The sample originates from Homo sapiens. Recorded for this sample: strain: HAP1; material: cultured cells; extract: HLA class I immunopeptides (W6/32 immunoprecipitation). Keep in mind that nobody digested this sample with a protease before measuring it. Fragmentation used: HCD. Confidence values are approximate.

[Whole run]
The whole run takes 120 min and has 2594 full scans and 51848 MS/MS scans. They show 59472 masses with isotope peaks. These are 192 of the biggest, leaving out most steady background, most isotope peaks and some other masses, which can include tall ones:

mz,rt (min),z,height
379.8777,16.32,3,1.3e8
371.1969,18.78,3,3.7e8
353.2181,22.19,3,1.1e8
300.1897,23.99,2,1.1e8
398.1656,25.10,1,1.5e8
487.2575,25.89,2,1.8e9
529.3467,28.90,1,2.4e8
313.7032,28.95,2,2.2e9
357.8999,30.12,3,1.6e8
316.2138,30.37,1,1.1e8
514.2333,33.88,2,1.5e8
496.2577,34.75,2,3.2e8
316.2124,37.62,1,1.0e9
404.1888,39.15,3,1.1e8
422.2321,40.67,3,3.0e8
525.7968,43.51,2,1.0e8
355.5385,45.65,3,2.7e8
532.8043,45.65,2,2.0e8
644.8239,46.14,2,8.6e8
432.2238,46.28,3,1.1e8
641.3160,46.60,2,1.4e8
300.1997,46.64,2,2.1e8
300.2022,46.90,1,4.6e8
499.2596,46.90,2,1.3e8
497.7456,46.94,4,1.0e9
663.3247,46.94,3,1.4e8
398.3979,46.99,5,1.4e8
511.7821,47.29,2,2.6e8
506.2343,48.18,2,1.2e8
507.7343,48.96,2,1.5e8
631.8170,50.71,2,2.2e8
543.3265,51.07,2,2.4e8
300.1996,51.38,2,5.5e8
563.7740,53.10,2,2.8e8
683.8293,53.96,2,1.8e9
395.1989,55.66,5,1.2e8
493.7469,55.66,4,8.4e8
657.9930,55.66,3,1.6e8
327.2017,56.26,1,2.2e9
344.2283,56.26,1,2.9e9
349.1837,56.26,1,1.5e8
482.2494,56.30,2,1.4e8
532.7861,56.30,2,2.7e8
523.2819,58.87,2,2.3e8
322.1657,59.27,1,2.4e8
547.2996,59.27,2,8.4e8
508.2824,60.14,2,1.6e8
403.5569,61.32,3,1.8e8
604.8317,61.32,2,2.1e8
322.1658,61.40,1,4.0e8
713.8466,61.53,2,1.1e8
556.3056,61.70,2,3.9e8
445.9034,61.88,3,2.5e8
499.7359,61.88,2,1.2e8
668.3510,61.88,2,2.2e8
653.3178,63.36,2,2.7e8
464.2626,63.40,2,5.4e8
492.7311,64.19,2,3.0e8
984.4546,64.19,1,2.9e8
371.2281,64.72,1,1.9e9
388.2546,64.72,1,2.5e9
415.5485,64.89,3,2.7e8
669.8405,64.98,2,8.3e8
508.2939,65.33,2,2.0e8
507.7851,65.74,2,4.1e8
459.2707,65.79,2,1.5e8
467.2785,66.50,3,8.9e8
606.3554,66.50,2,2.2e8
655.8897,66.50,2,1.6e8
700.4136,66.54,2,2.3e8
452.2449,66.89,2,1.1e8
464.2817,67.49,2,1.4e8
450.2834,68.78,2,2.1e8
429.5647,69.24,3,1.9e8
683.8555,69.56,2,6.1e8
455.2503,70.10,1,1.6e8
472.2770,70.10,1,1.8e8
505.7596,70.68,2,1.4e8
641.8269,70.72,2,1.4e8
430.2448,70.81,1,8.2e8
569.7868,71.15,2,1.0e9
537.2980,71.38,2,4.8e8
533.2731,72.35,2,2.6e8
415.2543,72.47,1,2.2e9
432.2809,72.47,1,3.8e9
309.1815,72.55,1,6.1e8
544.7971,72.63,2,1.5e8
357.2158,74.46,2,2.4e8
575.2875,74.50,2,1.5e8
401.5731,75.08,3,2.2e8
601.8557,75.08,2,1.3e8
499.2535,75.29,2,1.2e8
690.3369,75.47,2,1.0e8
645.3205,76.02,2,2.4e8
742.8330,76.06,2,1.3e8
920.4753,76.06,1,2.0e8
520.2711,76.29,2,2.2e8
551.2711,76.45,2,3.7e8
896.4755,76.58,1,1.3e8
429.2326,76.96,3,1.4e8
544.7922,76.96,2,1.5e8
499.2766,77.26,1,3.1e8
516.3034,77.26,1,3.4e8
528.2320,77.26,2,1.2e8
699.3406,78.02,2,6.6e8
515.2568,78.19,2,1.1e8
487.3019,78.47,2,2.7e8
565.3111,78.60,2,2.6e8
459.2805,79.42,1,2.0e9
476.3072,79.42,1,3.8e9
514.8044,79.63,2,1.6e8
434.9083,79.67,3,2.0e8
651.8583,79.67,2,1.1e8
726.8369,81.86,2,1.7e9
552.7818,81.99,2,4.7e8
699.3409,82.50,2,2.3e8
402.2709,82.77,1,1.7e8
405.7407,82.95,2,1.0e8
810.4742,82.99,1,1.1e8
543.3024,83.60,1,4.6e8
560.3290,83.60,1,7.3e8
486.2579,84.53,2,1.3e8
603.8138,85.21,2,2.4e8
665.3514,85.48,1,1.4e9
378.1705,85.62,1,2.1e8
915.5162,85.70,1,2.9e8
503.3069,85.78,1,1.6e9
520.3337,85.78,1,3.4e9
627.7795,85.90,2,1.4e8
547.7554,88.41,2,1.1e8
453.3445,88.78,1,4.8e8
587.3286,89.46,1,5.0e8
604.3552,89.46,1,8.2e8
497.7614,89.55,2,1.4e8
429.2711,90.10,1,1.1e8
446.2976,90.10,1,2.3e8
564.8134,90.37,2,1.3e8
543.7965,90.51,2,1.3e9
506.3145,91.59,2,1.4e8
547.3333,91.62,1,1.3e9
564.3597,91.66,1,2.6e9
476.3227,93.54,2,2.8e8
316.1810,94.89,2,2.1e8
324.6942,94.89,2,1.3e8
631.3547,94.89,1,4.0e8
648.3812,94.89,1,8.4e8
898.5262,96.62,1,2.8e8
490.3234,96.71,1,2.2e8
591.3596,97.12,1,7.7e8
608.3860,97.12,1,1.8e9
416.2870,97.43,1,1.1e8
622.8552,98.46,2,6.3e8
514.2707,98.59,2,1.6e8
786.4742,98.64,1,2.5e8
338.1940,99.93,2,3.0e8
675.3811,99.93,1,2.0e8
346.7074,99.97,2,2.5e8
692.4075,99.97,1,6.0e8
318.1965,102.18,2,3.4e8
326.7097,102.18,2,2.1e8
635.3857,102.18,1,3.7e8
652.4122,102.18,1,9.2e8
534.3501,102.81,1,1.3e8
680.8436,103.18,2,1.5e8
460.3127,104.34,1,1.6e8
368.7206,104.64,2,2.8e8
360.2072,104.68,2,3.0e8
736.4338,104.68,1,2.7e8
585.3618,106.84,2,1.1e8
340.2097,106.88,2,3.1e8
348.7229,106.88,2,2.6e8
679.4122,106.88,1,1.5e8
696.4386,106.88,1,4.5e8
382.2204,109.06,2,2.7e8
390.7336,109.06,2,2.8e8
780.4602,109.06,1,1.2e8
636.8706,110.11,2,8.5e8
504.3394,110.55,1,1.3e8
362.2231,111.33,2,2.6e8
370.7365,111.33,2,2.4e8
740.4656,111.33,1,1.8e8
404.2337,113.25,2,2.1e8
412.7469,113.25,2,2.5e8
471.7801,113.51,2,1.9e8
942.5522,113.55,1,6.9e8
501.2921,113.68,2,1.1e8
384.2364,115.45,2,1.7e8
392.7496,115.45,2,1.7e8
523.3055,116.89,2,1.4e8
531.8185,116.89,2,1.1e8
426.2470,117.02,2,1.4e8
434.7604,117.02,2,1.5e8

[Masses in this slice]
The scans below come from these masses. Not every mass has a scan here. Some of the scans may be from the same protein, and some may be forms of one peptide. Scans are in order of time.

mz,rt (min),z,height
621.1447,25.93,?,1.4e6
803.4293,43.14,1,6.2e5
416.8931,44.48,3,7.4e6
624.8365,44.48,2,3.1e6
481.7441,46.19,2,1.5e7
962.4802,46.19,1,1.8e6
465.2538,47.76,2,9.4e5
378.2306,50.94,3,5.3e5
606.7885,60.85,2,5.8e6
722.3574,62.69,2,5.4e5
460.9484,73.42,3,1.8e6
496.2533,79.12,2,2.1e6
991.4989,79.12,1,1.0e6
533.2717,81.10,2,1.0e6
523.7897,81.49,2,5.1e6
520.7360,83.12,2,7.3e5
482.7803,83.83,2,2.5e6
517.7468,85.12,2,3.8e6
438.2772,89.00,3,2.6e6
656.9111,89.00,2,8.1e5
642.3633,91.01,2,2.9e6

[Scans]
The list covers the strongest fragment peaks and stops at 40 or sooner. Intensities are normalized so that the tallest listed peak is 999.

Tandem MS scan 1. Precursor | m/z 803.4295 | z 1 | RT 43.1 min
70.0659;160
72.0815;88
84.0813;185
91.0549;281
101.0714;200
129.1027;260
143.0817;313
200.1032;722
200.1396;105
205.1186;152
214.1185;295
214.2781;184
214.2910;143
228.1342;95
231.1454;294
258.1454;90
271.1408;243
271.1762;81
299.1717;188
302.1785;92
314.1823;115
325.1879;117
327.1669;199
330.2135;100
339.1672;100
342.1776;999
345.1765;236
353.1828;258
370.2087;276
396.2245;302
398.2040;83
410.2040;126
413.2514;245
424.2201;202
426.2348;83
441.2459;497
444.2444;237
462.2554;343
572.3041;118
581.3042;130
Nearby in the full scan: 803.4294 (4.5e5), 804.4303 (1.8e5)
ID: AAAQVGTSV
Probability: 0.95
Close rivals: none
Fragment annotation: 342.1776 is b4, 200.1032 is internal AQ, 441.2459 is b5, 462.2554 is y5, 143.0817 is b2, 214.1185 is b3, 370.2087 is internal AAQV, 413.2514 is a5, 271.1408 is internal AAQ, 444.2444 is y5-H2O, 345.1765 is y4-H2O, 424.2201 is b5-NH3, 101.0714 is Q immonium, 299.1717 is internal AQV, 205.1186 is y2, 581.3042 is b7-H2O, 572.3041 is y6-H2O, 314.1823 is a4, 200.1396 is internal QV-CO, 228.1342 is internal QV, 258.1454 is internal VGT, 72.0815 is V immonium

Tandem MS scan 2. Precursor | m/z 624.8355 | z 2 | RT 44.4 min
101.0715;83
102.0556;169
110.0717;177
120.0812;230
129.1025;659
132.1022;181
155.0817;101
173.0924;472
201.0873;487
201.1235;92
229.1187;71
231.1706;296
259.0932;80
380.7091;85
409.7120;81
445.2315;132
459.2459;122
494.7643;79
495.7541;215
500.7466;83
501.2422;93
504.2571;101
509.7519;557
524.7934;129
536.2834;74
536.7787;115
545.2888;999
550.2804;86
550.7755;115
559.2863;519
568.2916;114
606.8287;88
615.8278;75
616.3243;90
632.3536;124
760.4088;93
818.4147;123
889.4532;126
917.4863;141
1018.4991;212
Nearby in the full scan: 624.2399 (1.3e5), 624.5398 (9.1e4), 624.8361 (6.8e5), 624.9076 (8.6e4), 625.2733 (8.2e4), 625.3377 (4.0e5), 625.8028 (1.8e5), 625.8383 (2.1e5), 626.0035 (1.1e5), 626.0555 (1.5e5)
ID: AEFRKQEEVL
Probability: 0.99
Close rivals: none
Fragment annotation: 509.7519 is b8++, 559.2863 is b9++, 201.0873 is b2, 173.0924 is a2, 231.1706 is y2, 120.0812 is F immonium, 1018.4991 is b8, 132.1022 is y1, 102.0556 is E immonium, 445.2315 is b7++, 524.7934 is y8++, 889.4532 is b7, 632.3536 is b5, 550.7755 is b9-NH3++, 504.2571 is b4, 501.2422 is b8-NH3++, 760.4088 is b6, 201.1235 is internal EV-CO, 616.3243 is precursor-NH3++, 550.2804 is b9-H2O++, 380.7091 is b6++, 500.7466 is b8-H2O++, 101.0715 is Q immonium, 259.0932 is internal EE, 615.8278 is precursor-H2O++, 229.1187 is internal EV

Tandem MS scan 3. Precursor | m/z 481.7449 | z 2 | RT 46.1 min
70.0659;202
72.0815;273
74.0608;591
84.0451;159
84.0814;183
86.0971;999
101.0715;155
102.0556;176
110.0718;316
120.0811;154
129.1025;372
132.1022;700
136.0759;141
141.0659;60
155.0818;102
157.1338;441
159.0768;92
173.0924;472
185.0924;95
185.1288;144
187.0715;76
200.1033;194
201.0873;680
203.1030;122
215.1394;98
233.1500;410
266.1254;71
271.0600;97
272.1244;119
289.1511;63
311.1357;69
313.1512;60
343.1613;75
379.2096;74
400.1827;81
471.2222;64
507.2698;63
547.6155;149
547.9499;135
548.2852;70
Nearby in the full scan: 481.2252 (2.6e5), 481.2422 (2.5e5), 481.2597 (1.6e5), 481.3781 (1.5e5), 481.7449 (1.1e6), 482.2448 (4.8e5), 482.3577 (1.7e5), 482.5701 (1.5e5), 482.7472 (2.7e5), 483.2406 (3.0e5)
ID: AEAQAGTTTL
Probability: 0.99
Close rivals: none
Fragment annotation: 86.0971 is L/I immonium, 132.1022 is y1, 201.0873 is b2, 74.0608 is T immonium, 173.0924 is a2, 233.1500 is y2, 200.1033 is internal AQ, 102.0556 is E immonium, 84.0451 is E-H2O immonium, 101.0715 is Q immonium, 203.1030 is internal TT, 272.1244 is b3, 215.1394 is y2-H2O, 185.0924 is internal TT-H2O, 159.0768 is internal GT, 400.1827 is b4, 471.2222 is b5, 141.0659 is internal GT-H2O

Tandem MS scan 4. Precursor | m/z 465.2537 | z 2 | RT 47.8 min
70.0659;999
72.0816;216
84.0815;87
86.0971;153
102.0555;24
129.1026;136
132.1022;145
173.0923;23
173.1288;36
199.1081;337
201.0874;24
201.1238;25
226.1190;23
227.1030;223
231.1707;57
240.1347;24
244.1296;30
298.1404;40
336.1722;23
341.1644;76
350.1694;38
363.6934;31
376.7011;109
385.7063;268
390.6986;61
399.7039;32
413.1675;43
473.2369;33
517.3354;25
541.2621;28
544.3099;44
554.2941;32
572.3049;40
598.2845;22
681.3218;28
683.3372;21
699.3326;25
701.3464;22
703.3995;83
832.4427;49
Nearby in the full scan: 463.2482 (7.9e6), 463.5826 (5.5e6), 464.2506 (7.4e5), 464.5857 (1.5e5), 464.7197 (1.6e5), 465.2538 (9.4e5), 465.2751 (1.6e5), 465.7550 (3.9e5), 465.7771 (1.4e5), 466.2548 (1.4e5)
ID: PEADKGTVL
Probability: 0.99
Close rivals: none
Fragment annotation: 70.0659 is P immonium, 199.1081 is a2, 227.1030 is b2, 72.0816 is V immonium, 86.0971 is L/I immonium, 132.1022 is y1, 84.0815 is K-NH3 immonium, 703.3995 is y7, 341.1644 is b7-H2O++, 390.6986 is b8-H2O++, 231.1707 is y2, 832.4427 is y8, 413.1675 is b4, 298.1404 is b3, 350.1694 is b7++, 173.1288 is internal TV-CO, 399.7039 is b8++, 244.1296 is internal DK, 681.3218 is b7-H2O, 541.2621 is b5, 201.1238 is internal TV, 517.3354 is y5, 699.3326 is b7, 102.0555 is E immonium, 201.0874 is internal EA, 173.0923 is internal EA-CO, 598.2845 is b6

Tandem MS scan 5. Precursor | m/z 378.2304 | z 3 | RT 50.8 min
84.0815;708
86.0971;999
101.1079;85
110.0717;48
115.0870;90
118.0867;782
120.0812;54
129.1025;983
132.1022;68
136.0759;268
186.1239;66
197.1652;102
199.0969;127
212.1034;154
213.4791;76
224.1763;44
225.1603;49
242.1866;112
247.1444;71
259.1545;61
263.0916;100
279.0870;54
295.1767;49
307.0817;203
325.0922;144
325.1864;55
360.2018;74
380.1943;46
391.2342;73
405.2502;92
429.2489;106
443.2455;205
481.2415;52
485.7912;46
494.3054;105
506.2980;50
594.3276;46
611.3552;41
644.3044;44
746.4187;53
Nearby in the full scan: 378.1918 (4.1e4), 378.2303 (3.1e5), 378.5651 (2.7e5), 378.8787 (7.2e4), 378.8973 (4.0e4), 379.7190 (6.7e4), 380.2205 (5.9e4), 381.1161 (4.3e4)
ID: KLYTGKPNLV
Probability: 0.90
Close rivals: none
Fragment annotation: 86.0971 is L/I immonium, 118.0867 is y1, 84.0815 is K-NH3 immonium, 136.0759 is Y immonium, 443.2455 is b8-NH3++, 212.1034 is internal PN, 242.1866 is b2, 405.2502 is b3, 101.1079 is a1, 186.1239 is internal GK, 325.1864 is internal PNL, 506.2980 is b4, 225.1603 is b2-NH3, 224.1763 is b2-H2O

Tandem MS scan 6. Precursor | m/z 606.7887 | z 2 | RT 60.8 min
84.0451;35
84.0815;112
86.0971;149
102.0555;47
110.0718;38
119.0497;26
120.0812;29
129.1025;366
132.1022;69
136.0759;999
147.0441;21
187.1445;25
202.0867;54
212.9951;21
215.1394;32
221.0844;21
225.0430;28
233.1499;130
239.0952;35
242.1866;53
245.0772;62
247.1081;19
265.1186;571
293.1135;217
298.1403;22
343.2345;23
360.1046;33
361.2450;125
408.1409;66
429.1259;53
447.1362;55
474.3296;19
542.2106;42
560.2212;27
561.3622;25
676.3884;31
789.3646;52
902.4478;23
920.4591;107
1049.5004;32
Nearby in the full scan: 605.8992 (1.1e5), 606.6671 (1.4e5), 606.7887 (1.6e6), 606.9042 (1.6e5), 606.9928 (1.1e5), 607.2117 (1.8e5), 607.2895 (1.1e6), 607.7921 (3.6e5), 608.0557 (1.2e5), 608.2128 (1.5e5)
ID: YEDEDSLKTL
Probability: 0.99
Close rivals: none
Fragment annotation: 136.0759 is Y immonium, 265.1186 is a2, 293.1135 is b2, 86.0971 is L/I immonium, 233.1499 is y2, 361.2450 is y3, 84.0815 is K-NH3 immonium, 920.4591 is y8, 132.1022 is y1, 408.1409 is b3, 245.0772 is internal ED, 447.1362 is internal DEDS, 242.1866 is internal LK, 102.0555 is E immonium, 84.0451 is E-H2O immonium, 360.1046 is internal DED, 215.1394 is y2-H2O, 1049.5004 is y9, 676.3884 is y6, 561.3622 is y5, 343.2345 is y3-H2O, 902.4478 is y8-H2O, 474.3296 is y4

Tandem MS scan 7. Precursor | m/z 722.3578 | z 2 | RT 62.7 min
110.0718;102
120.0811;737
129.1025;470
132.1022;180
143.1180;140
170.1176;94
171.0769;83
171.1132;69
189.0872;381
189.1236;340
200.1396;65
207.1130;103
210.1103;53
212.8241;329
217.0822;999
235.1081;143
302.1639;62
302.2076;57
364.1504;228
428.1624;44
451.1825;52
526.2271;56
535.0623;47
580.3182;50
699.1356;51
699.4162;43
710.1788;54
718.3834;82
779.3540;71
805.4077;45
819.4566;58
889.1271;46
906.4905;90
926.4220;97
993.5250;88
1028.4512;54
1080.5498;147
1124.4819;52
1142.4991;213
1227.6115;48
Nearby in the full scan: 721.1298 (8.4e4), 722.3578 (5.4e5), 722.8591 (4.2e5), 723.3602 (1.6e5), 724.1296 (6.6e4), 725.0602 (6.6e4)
ID: SEFSSSSKTSNIGL
Probability: 0.99
Close rivals: none
Fragment annotation: 217.0822 is b2, 120.0811 is F immonium, 189.0872 is a2, 189.1236 is y2, 364.1504 is b3, 1142.4991 is b11, 132.1022 is y1, 1080.5498 is y11, 235.1081 is internal FS, 207.1130 is internal FS-CO, 906.4905 is y9, 993.5250 is y10, 171.1132 is y2-H2O, 819.4566 is y8, 302.2076 is y3, 1028.4512 is b10, 1124.4819 is b11-H2O, 451.1825 is b4, 1227.6115 is y12

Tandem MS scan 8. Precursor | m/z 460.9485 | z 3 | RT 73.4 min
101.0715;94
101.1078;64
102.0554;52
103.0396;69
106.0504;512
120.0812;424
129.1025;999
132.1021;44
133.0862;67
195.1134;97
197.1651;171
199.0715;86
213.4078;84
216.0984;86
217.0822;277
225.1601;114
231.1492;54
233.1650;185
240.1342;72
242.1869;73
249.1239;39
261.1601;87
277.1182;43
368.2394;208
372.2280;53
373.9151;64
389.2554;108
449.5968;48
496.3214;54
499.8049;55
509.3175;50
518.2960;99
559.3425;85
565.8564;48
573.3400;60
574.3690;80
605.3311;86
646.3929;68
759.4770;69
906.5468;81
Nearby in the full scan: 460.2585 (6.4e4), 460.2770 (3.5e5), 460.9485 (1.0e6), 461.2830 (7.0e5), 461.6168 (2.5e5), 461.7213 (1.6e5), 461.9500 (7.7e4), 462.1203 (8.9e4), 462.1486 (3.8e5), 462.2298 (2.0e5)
ID: KLFEKIKFLQS
Probability: 0.99
Close rivals: none
Fragment annotation: 106.0504 is y1, 120.0812 is F immonium, 217.0822 is y2-NH3, 233.1650 is internal LF-CO, 225.1601 is b2-NH3, 389.2554 is b3, 518.2960 is b4, 101.0715 is Q immonium, 261.1601 is internal LF, 605.3311 is y5-NH3, 216.0984 is y2-H2O, 574.3690 is b9++, 242.1869 is b2, 759.4770 is b6, 646.3929 is b5, 101.1078 is a1, 372.2280 is b3-NH3, 102.0554 is E immonium, 565.8564 is b9-NH3++, 277.1182 is internal FE, 249.1239 is internal FE-CO

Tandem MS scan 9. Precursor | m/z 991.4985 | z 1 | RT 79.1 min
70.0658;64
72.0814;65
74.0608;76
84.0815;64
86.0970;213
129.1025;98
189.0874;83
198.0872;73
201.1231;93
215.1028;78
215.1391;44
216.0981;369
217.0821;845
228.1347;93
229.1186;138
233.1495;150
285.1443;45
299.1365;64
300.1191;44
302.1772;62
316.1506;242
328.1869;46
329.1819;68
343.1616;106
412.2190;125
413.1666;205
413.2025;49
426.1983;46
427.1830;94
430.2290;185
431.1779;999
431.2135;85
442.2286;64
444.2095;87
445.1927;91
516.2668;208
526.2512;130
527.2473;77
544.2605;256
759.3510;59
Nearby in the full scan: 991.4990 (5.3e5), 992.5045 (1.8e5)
ID: SEVDINTTL
Probability: 0.99
Close rivals: none
Fragment annotation: 431.1779 is b4, 217.0821 is b2, 216.0981 is internal NT, 544.2605 is b5, 316.1506 is b3, 86.0970 is L/I immonium, 516.2668 is a5, 413.1666 is b4-H2O, 430.2290 is y4-H2O, 233.1495 is y2, 229.1186 is internal EV, 526.2512 is b5-H2O, 343.1616 is internal DIN, 228.1347 is internal IN, 201.1231 is internal EV-CO, 444.2095 is internal DINT, 431.2135 is y4-NH3, 189.0874 is a2, 215.1028 is internal VD, 74.0608 is T immonium, 198.0872 is internal NT-H2O, 329.1819 is internal INT, 72.0814 is V immonium, 442.2286 is internal VDIN, 759.3510 is b7, 328.1869 is internal VDI, 215.1391 is y2-H2O

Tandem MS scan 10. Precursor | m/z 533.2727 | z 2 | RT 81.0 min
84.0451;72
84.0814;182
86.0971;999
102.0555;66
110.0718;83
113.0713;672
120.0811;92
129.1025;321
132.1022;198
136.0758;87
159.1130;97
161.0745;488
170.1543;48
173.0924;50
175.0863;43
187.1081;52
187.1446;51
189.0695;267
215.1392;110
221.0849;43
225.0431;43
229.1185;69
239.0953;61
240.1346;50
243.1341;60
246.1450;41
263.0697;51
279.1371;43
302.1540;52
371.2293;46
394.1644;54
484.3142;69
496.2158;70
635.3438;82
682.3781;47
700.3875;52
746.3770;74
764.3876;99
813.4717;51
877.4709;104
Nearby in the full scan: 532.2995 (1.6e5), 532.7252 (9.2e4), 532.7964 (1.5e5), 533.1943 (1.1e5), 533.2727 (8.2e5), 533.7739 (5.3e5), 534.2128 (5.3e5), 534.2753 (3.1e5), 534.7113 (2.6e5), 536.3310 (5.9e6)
ID: GMLEKIDM[Oxidation]I
Probability: 0.99
Close rivals: none
Fragment annotation: 86.0971 is L/I immonium, 161.0745 is a2, 189.0695 is b2, 132.1022 is y1, 84.0814 is K-NH3 immonium, 215.1392 is y2-CH4SO, 877.4709 is y7, 764.3876 is y6, 635.3438 is y5, 746.3770 is y6-H2O, 84.0451 is E-H2O immonium, 484.3142 is internal LEKI, 229.1185 is internal ID, 102.0555 is E immonium, 243.1341 is internal LE, 394.1644 is y3, 700.3875 is y6-CH4SO, 302.1540 is b3, 813.4717 is y7-CH4SO, 263.0697 is internal DM[Oxidation], 371.2293 is internal LEK, 279.1371 is y2

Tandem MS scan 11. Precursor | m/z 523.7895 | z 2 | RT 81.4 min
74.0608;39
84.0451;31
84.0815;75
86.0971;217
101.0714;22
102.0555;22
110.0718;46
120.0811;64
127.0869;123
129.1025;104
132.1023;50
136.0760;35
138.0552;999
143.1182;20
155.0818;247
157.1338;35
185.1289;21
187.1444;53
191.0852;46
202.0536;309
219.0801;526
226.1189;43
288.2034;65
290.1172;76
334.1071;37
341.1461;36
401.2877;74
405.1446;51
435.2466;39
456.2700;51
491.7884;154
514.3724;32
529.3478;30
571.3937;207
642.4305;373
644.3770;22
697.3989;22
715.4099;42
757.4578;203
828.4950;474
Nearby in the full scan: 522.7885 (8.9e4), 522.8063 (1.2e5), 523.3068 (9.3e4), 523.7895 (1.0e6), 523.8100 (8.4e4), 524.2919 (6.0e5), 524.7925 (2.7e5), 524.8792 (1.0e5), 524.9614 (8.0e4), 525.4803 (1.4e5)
ID: AM[Oxidation]ADAGILRL
Probability: 0.99
Close rivals: none
Fragment annotation: 219.0801 is b2, 828.4950 is y8, 642.4305 is y6, 155.0818 is b2-CH4SO, 86.0971 is L/I immonium, 571.3937 is y5, 757.4578 is y7, 491.7884 is precursor-CH4SO++, 290.1172 is b3, 401.2877 is y3, 288.2034 is y2, 405.1446 is b4, 132.1023 is y1, 191.0852 is a2, 226.1189 is b3-CH4SO, 334.1071 is internal M[Oxidation]AD, 341.1461 is b4-CH4SO, 514.3724 is y4

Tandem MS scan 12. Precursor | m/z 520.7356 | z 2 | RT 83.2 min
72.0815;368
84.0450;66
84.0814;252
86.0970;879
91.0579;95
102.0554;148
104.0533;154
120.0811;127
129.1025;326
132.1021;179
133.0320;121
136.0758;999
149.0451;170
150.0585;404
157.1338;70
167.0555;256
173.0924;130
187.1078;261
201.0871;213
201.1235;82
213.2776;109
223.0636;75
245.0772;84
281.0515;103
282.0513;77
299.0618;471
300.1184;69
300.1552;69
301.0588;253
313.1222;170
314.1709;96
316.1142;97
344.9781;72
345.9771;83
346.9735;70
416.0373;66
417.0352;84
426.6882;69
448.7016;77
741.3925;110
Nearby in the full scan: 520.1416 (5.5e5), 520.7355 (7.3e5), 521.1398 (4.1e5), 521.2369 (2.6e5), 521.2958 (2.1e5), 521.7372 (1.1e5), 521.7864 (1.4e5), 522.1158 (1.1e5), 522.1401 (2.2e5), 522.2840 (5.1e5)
ID: AEIADEVYM
Probability: 0.95
Close rivals: none
Fragment annotation: 136.0758 is Y immonium, 86.0970 is L/I immonium, 150.0585 is y1, 72.0815 is V immonium, 201.0871 is b2, 313.1222 is y2, 104.0533 is M immonium, 102.0554 is E immonium, 173.0924 is a2, 316.1142 is internal ADE, 314.1709 is b3, 245.0772 is internal DE, 300.1552 is internal IAD, 84.0450 is E-H2O immonium

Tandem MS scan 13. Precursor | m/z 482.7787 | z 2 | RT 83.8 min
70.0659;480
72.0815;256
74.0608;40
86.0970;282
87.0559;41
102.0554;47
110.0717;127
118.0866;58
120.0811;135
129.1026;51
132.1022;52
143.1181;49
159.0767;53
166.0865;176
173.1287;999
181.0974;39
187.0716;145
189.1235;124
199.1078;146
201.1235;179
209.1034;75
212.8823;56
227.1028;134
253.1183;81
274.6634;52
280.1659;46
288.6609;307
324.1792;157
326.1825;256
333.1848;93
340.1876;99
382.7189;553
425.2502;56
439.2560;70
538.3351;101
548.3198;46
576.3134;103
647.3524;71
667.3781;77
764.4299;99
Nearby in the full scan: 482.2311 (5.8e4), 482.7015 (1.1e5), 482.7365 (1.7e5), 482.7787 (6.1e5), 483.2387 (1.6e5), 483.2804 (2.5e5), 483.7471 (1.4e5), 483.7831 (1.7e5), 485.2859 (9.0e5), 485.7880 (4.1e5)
ID: SLPELVHAV
Probability: 0.99
Close rivals: none
Fragment annotation: 173.1287 is a2, 382.7189 is y7++, 70.0659 is P immonium, 86.0970 is L/I immonium, 72.0815 is V immonium, 326.1825 is y3, 201.1235 is b2, 199.1078 is internal PE-CO, 227.1028 is internal PE, 110.0717 is H immonium, 189.1235 is y2, 576.3134 is internal PELVH, 538.3351 is y5, 340.1876 is internal LPE, 764.4299 is y7, 667.3781 is y6, 209.1034 is internal HA, 647.3524 is internal PELVHA, 439.2560 is internal PELV, 118.0866 is y1, 425.2502 is y4, 102.0554 is E immonium, 280.1659 is b3-H2O

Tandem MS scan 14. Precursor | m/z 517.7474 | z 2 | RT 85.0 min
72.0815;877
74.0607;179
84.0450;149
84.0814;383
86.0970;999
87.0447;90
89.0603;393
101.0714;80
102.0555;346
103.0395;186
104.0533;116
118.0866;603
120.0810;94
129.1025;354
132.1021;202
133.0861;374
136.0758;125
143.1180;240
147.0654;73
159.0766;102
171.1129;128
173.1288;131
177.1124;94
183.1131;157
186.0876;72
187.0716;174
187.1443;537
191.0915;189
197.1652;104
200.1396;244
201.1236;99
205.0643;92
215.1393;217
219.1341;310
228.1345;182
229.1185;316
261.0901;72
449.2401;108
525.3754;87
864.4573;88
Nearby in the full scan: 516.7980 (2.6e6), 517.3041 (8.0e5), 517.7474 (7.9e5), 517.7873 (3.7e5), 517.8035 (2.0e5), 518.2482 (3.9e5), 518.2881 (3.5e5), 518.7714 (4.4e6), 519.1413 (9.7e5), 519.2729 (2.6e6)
ID: GELNIGM[Oxidation]DGL
Probability: 0.60
Close rivals: anything else (prob. 0.40)
Fragment annotation: 86.0970 is L/I immonium, 102.0555 is E immonium, 132.1021 is y1, 187.0716 is b2, 84.0450 is E-H2O immonium, 171.1129 is y2-H2O, 104.0533 is M immonium, 159.0766 is a2

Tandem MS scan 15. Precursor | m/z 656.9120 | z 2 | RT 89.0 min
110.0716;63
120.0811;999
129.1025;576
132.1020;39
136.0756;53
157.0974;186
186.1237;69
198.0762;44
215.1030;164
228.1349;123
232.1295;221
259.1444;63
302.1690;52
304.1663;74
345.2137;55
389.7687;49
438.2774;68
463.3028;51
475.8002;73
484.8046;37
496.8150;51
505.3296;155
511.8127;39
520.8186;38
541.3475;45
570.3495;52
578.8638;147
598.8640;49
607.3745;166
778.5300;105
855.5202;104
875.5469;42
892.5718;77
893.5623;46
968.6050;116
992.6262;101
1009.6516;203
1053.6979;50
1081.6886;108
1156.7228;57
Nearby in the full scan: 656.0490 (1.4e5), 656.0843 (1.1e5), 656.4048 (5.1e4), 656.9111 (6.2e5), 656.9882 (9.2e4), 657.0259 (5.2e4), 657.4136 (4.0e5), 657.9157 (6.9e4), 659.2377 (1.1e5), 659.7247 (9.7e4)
ID: GVFPLRGKILNV
Probability: 0.90
Close rivals: none
Fragment annotation: 120.0811 is F immonium, 129.1025 is a2, 232.1295 is y2, 1009.6516 is y9, 157.0974 is b2, 215.1030 is y2-NH3, 505.3296 is y9++, 578.8638 is y10++, 228.1349 is internal LN, 968.6050 is b9, 1081.6886 is b10, 855.5202 is b8, 992.6262 is y9-NH3, 304.1663 is b3, 475.8002 is b9-H2O++, 186.1237 is internal GK, 1156.7228 is y10, 345.2137 is y3, 570.3495 is y10-NH3++, 496.8150 is y9-NH3++, 1053.6979 is a10, 541.3475 is b10++, 484.8046 is b9++

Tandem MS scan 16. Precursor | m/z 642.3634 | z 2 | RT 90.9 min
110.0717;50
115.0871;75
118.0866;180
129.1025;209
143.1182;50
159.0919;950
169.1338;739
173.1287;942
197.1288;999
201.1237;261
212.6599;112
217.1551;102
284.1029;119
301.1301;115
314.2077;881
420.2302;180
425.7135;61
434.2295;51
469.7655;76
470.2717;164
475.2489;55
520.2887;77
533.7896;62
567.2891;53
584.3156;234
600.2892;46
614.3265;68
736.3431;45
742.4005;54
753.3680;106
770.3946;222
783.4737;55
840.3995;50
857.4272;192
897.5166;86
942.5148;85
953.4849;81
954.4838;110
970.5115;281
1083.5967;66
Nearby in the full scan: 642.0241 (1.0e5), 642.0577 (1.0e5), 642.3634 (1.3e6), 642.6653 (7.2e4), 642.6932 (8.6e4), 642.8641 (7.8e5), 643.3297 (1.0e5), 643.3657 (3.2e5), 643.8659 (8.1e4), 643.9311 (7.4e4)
ID: SIWNNGKGIPVV
Probability: 0.99
Close rivals: none
Fragment annotation: 197.1288 is internal PV, 159.0919 is W immonium, 173.1287 is a2, 314.2077 is y3, 169.1338 is internal PV-CO, 970.5115 is b9, 201.1237 is b2, 857.4272 is b8, 118.0866 is y1, 301.1301 is internal WN, 217.1551 is y2, 897.5166 is y9, 942.5148 is a9, 953.4849 is b9-NH3, 1083.5967 is y10, 533.7896 is y10-NH3++, 783.4737 is y8, 840.3995 is b8-NH3

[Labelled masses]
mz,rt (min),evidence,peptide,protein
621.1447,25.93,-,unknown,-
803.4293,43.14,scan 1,AAAQVGTSV,HCFC1
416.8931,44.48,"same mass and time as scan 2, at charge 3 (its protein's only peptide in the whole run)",AEFRKQEEVL,DICER1 (rests on one peptide)
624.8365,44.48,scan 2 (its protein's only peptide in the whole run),AEFRKQEEVL,DICER1 (rests on one peptide)
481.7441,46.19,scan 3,AEAQAGTTTL,HCFC1
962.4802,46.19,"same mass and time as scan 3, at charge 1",AEAQAGTTTL,HCFC1
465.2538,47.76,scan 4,PEADKGTVL,TXNDC5
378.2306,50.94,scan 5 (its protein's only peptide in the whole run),KLYTGKPNLV,ERG28 (rests on one peptide)
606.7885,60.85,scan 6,YEDEDSLKTL,TOP2A
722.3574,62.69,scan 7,SEFSSSSKTSNIGL,XPO4
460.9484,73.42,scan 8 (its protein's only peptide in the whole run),KLFEKIKFLQS,CUX1 (rests on one peptide)
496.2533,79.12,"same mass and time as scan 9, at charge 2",SEVDINTTL,XPO4
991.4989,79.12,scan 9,SEVDINTTL,XPO4
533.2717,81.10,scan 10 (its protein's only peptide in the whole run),GMLEKIDM[Oxidation]I,RBM12 (rests on one peptide)
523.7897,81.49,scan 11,AM[Oxidation]ADAGILRL,LARS1
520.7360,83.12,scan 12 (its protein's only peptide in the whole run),AEIADEVYM,ZFY (or a close relative) (rests on one peptide)
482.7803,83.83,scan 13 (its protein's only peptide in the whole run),SLPELVHAV,SESN3 (rests on one peptide)
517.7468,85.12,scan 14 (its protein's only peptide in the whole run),GELNIGM[Oxidation]DGL (uncertain),"WDR47, if the peptide is right (rests on one peptide)"
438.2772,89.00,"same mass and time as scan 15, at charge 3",GVFPLRGKILNV,TOP2A (or a close relative)
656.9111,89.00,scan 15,GVFPLRGKILNV,TOP2A (or a close relative)
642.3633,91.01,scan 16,SIWNNGKGIPVV,TOP2A (or a close relative)

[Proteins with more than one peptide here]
- Scans 1 and 3: 2 peptides of Host cell factor 1 (HCFC1, P51610). These scans cover residues 613-621 and 1593-1602 of its 2035 residues.
- Scans 6, 15 and 16: 3 peptides of DNA topoisomerase 2-alpha (TOP2A, P11388). These scans cover residues 117-128, 482-493 and 522-531 of its 1531 residues. 2 of the peptides could also come from a close relative.
- Scans 7 and 9: 2 peptides of Exportin-4 (XPO4, Q9C0E2). These scans cover residues 165-178 and 574-582 of its 1151 residues.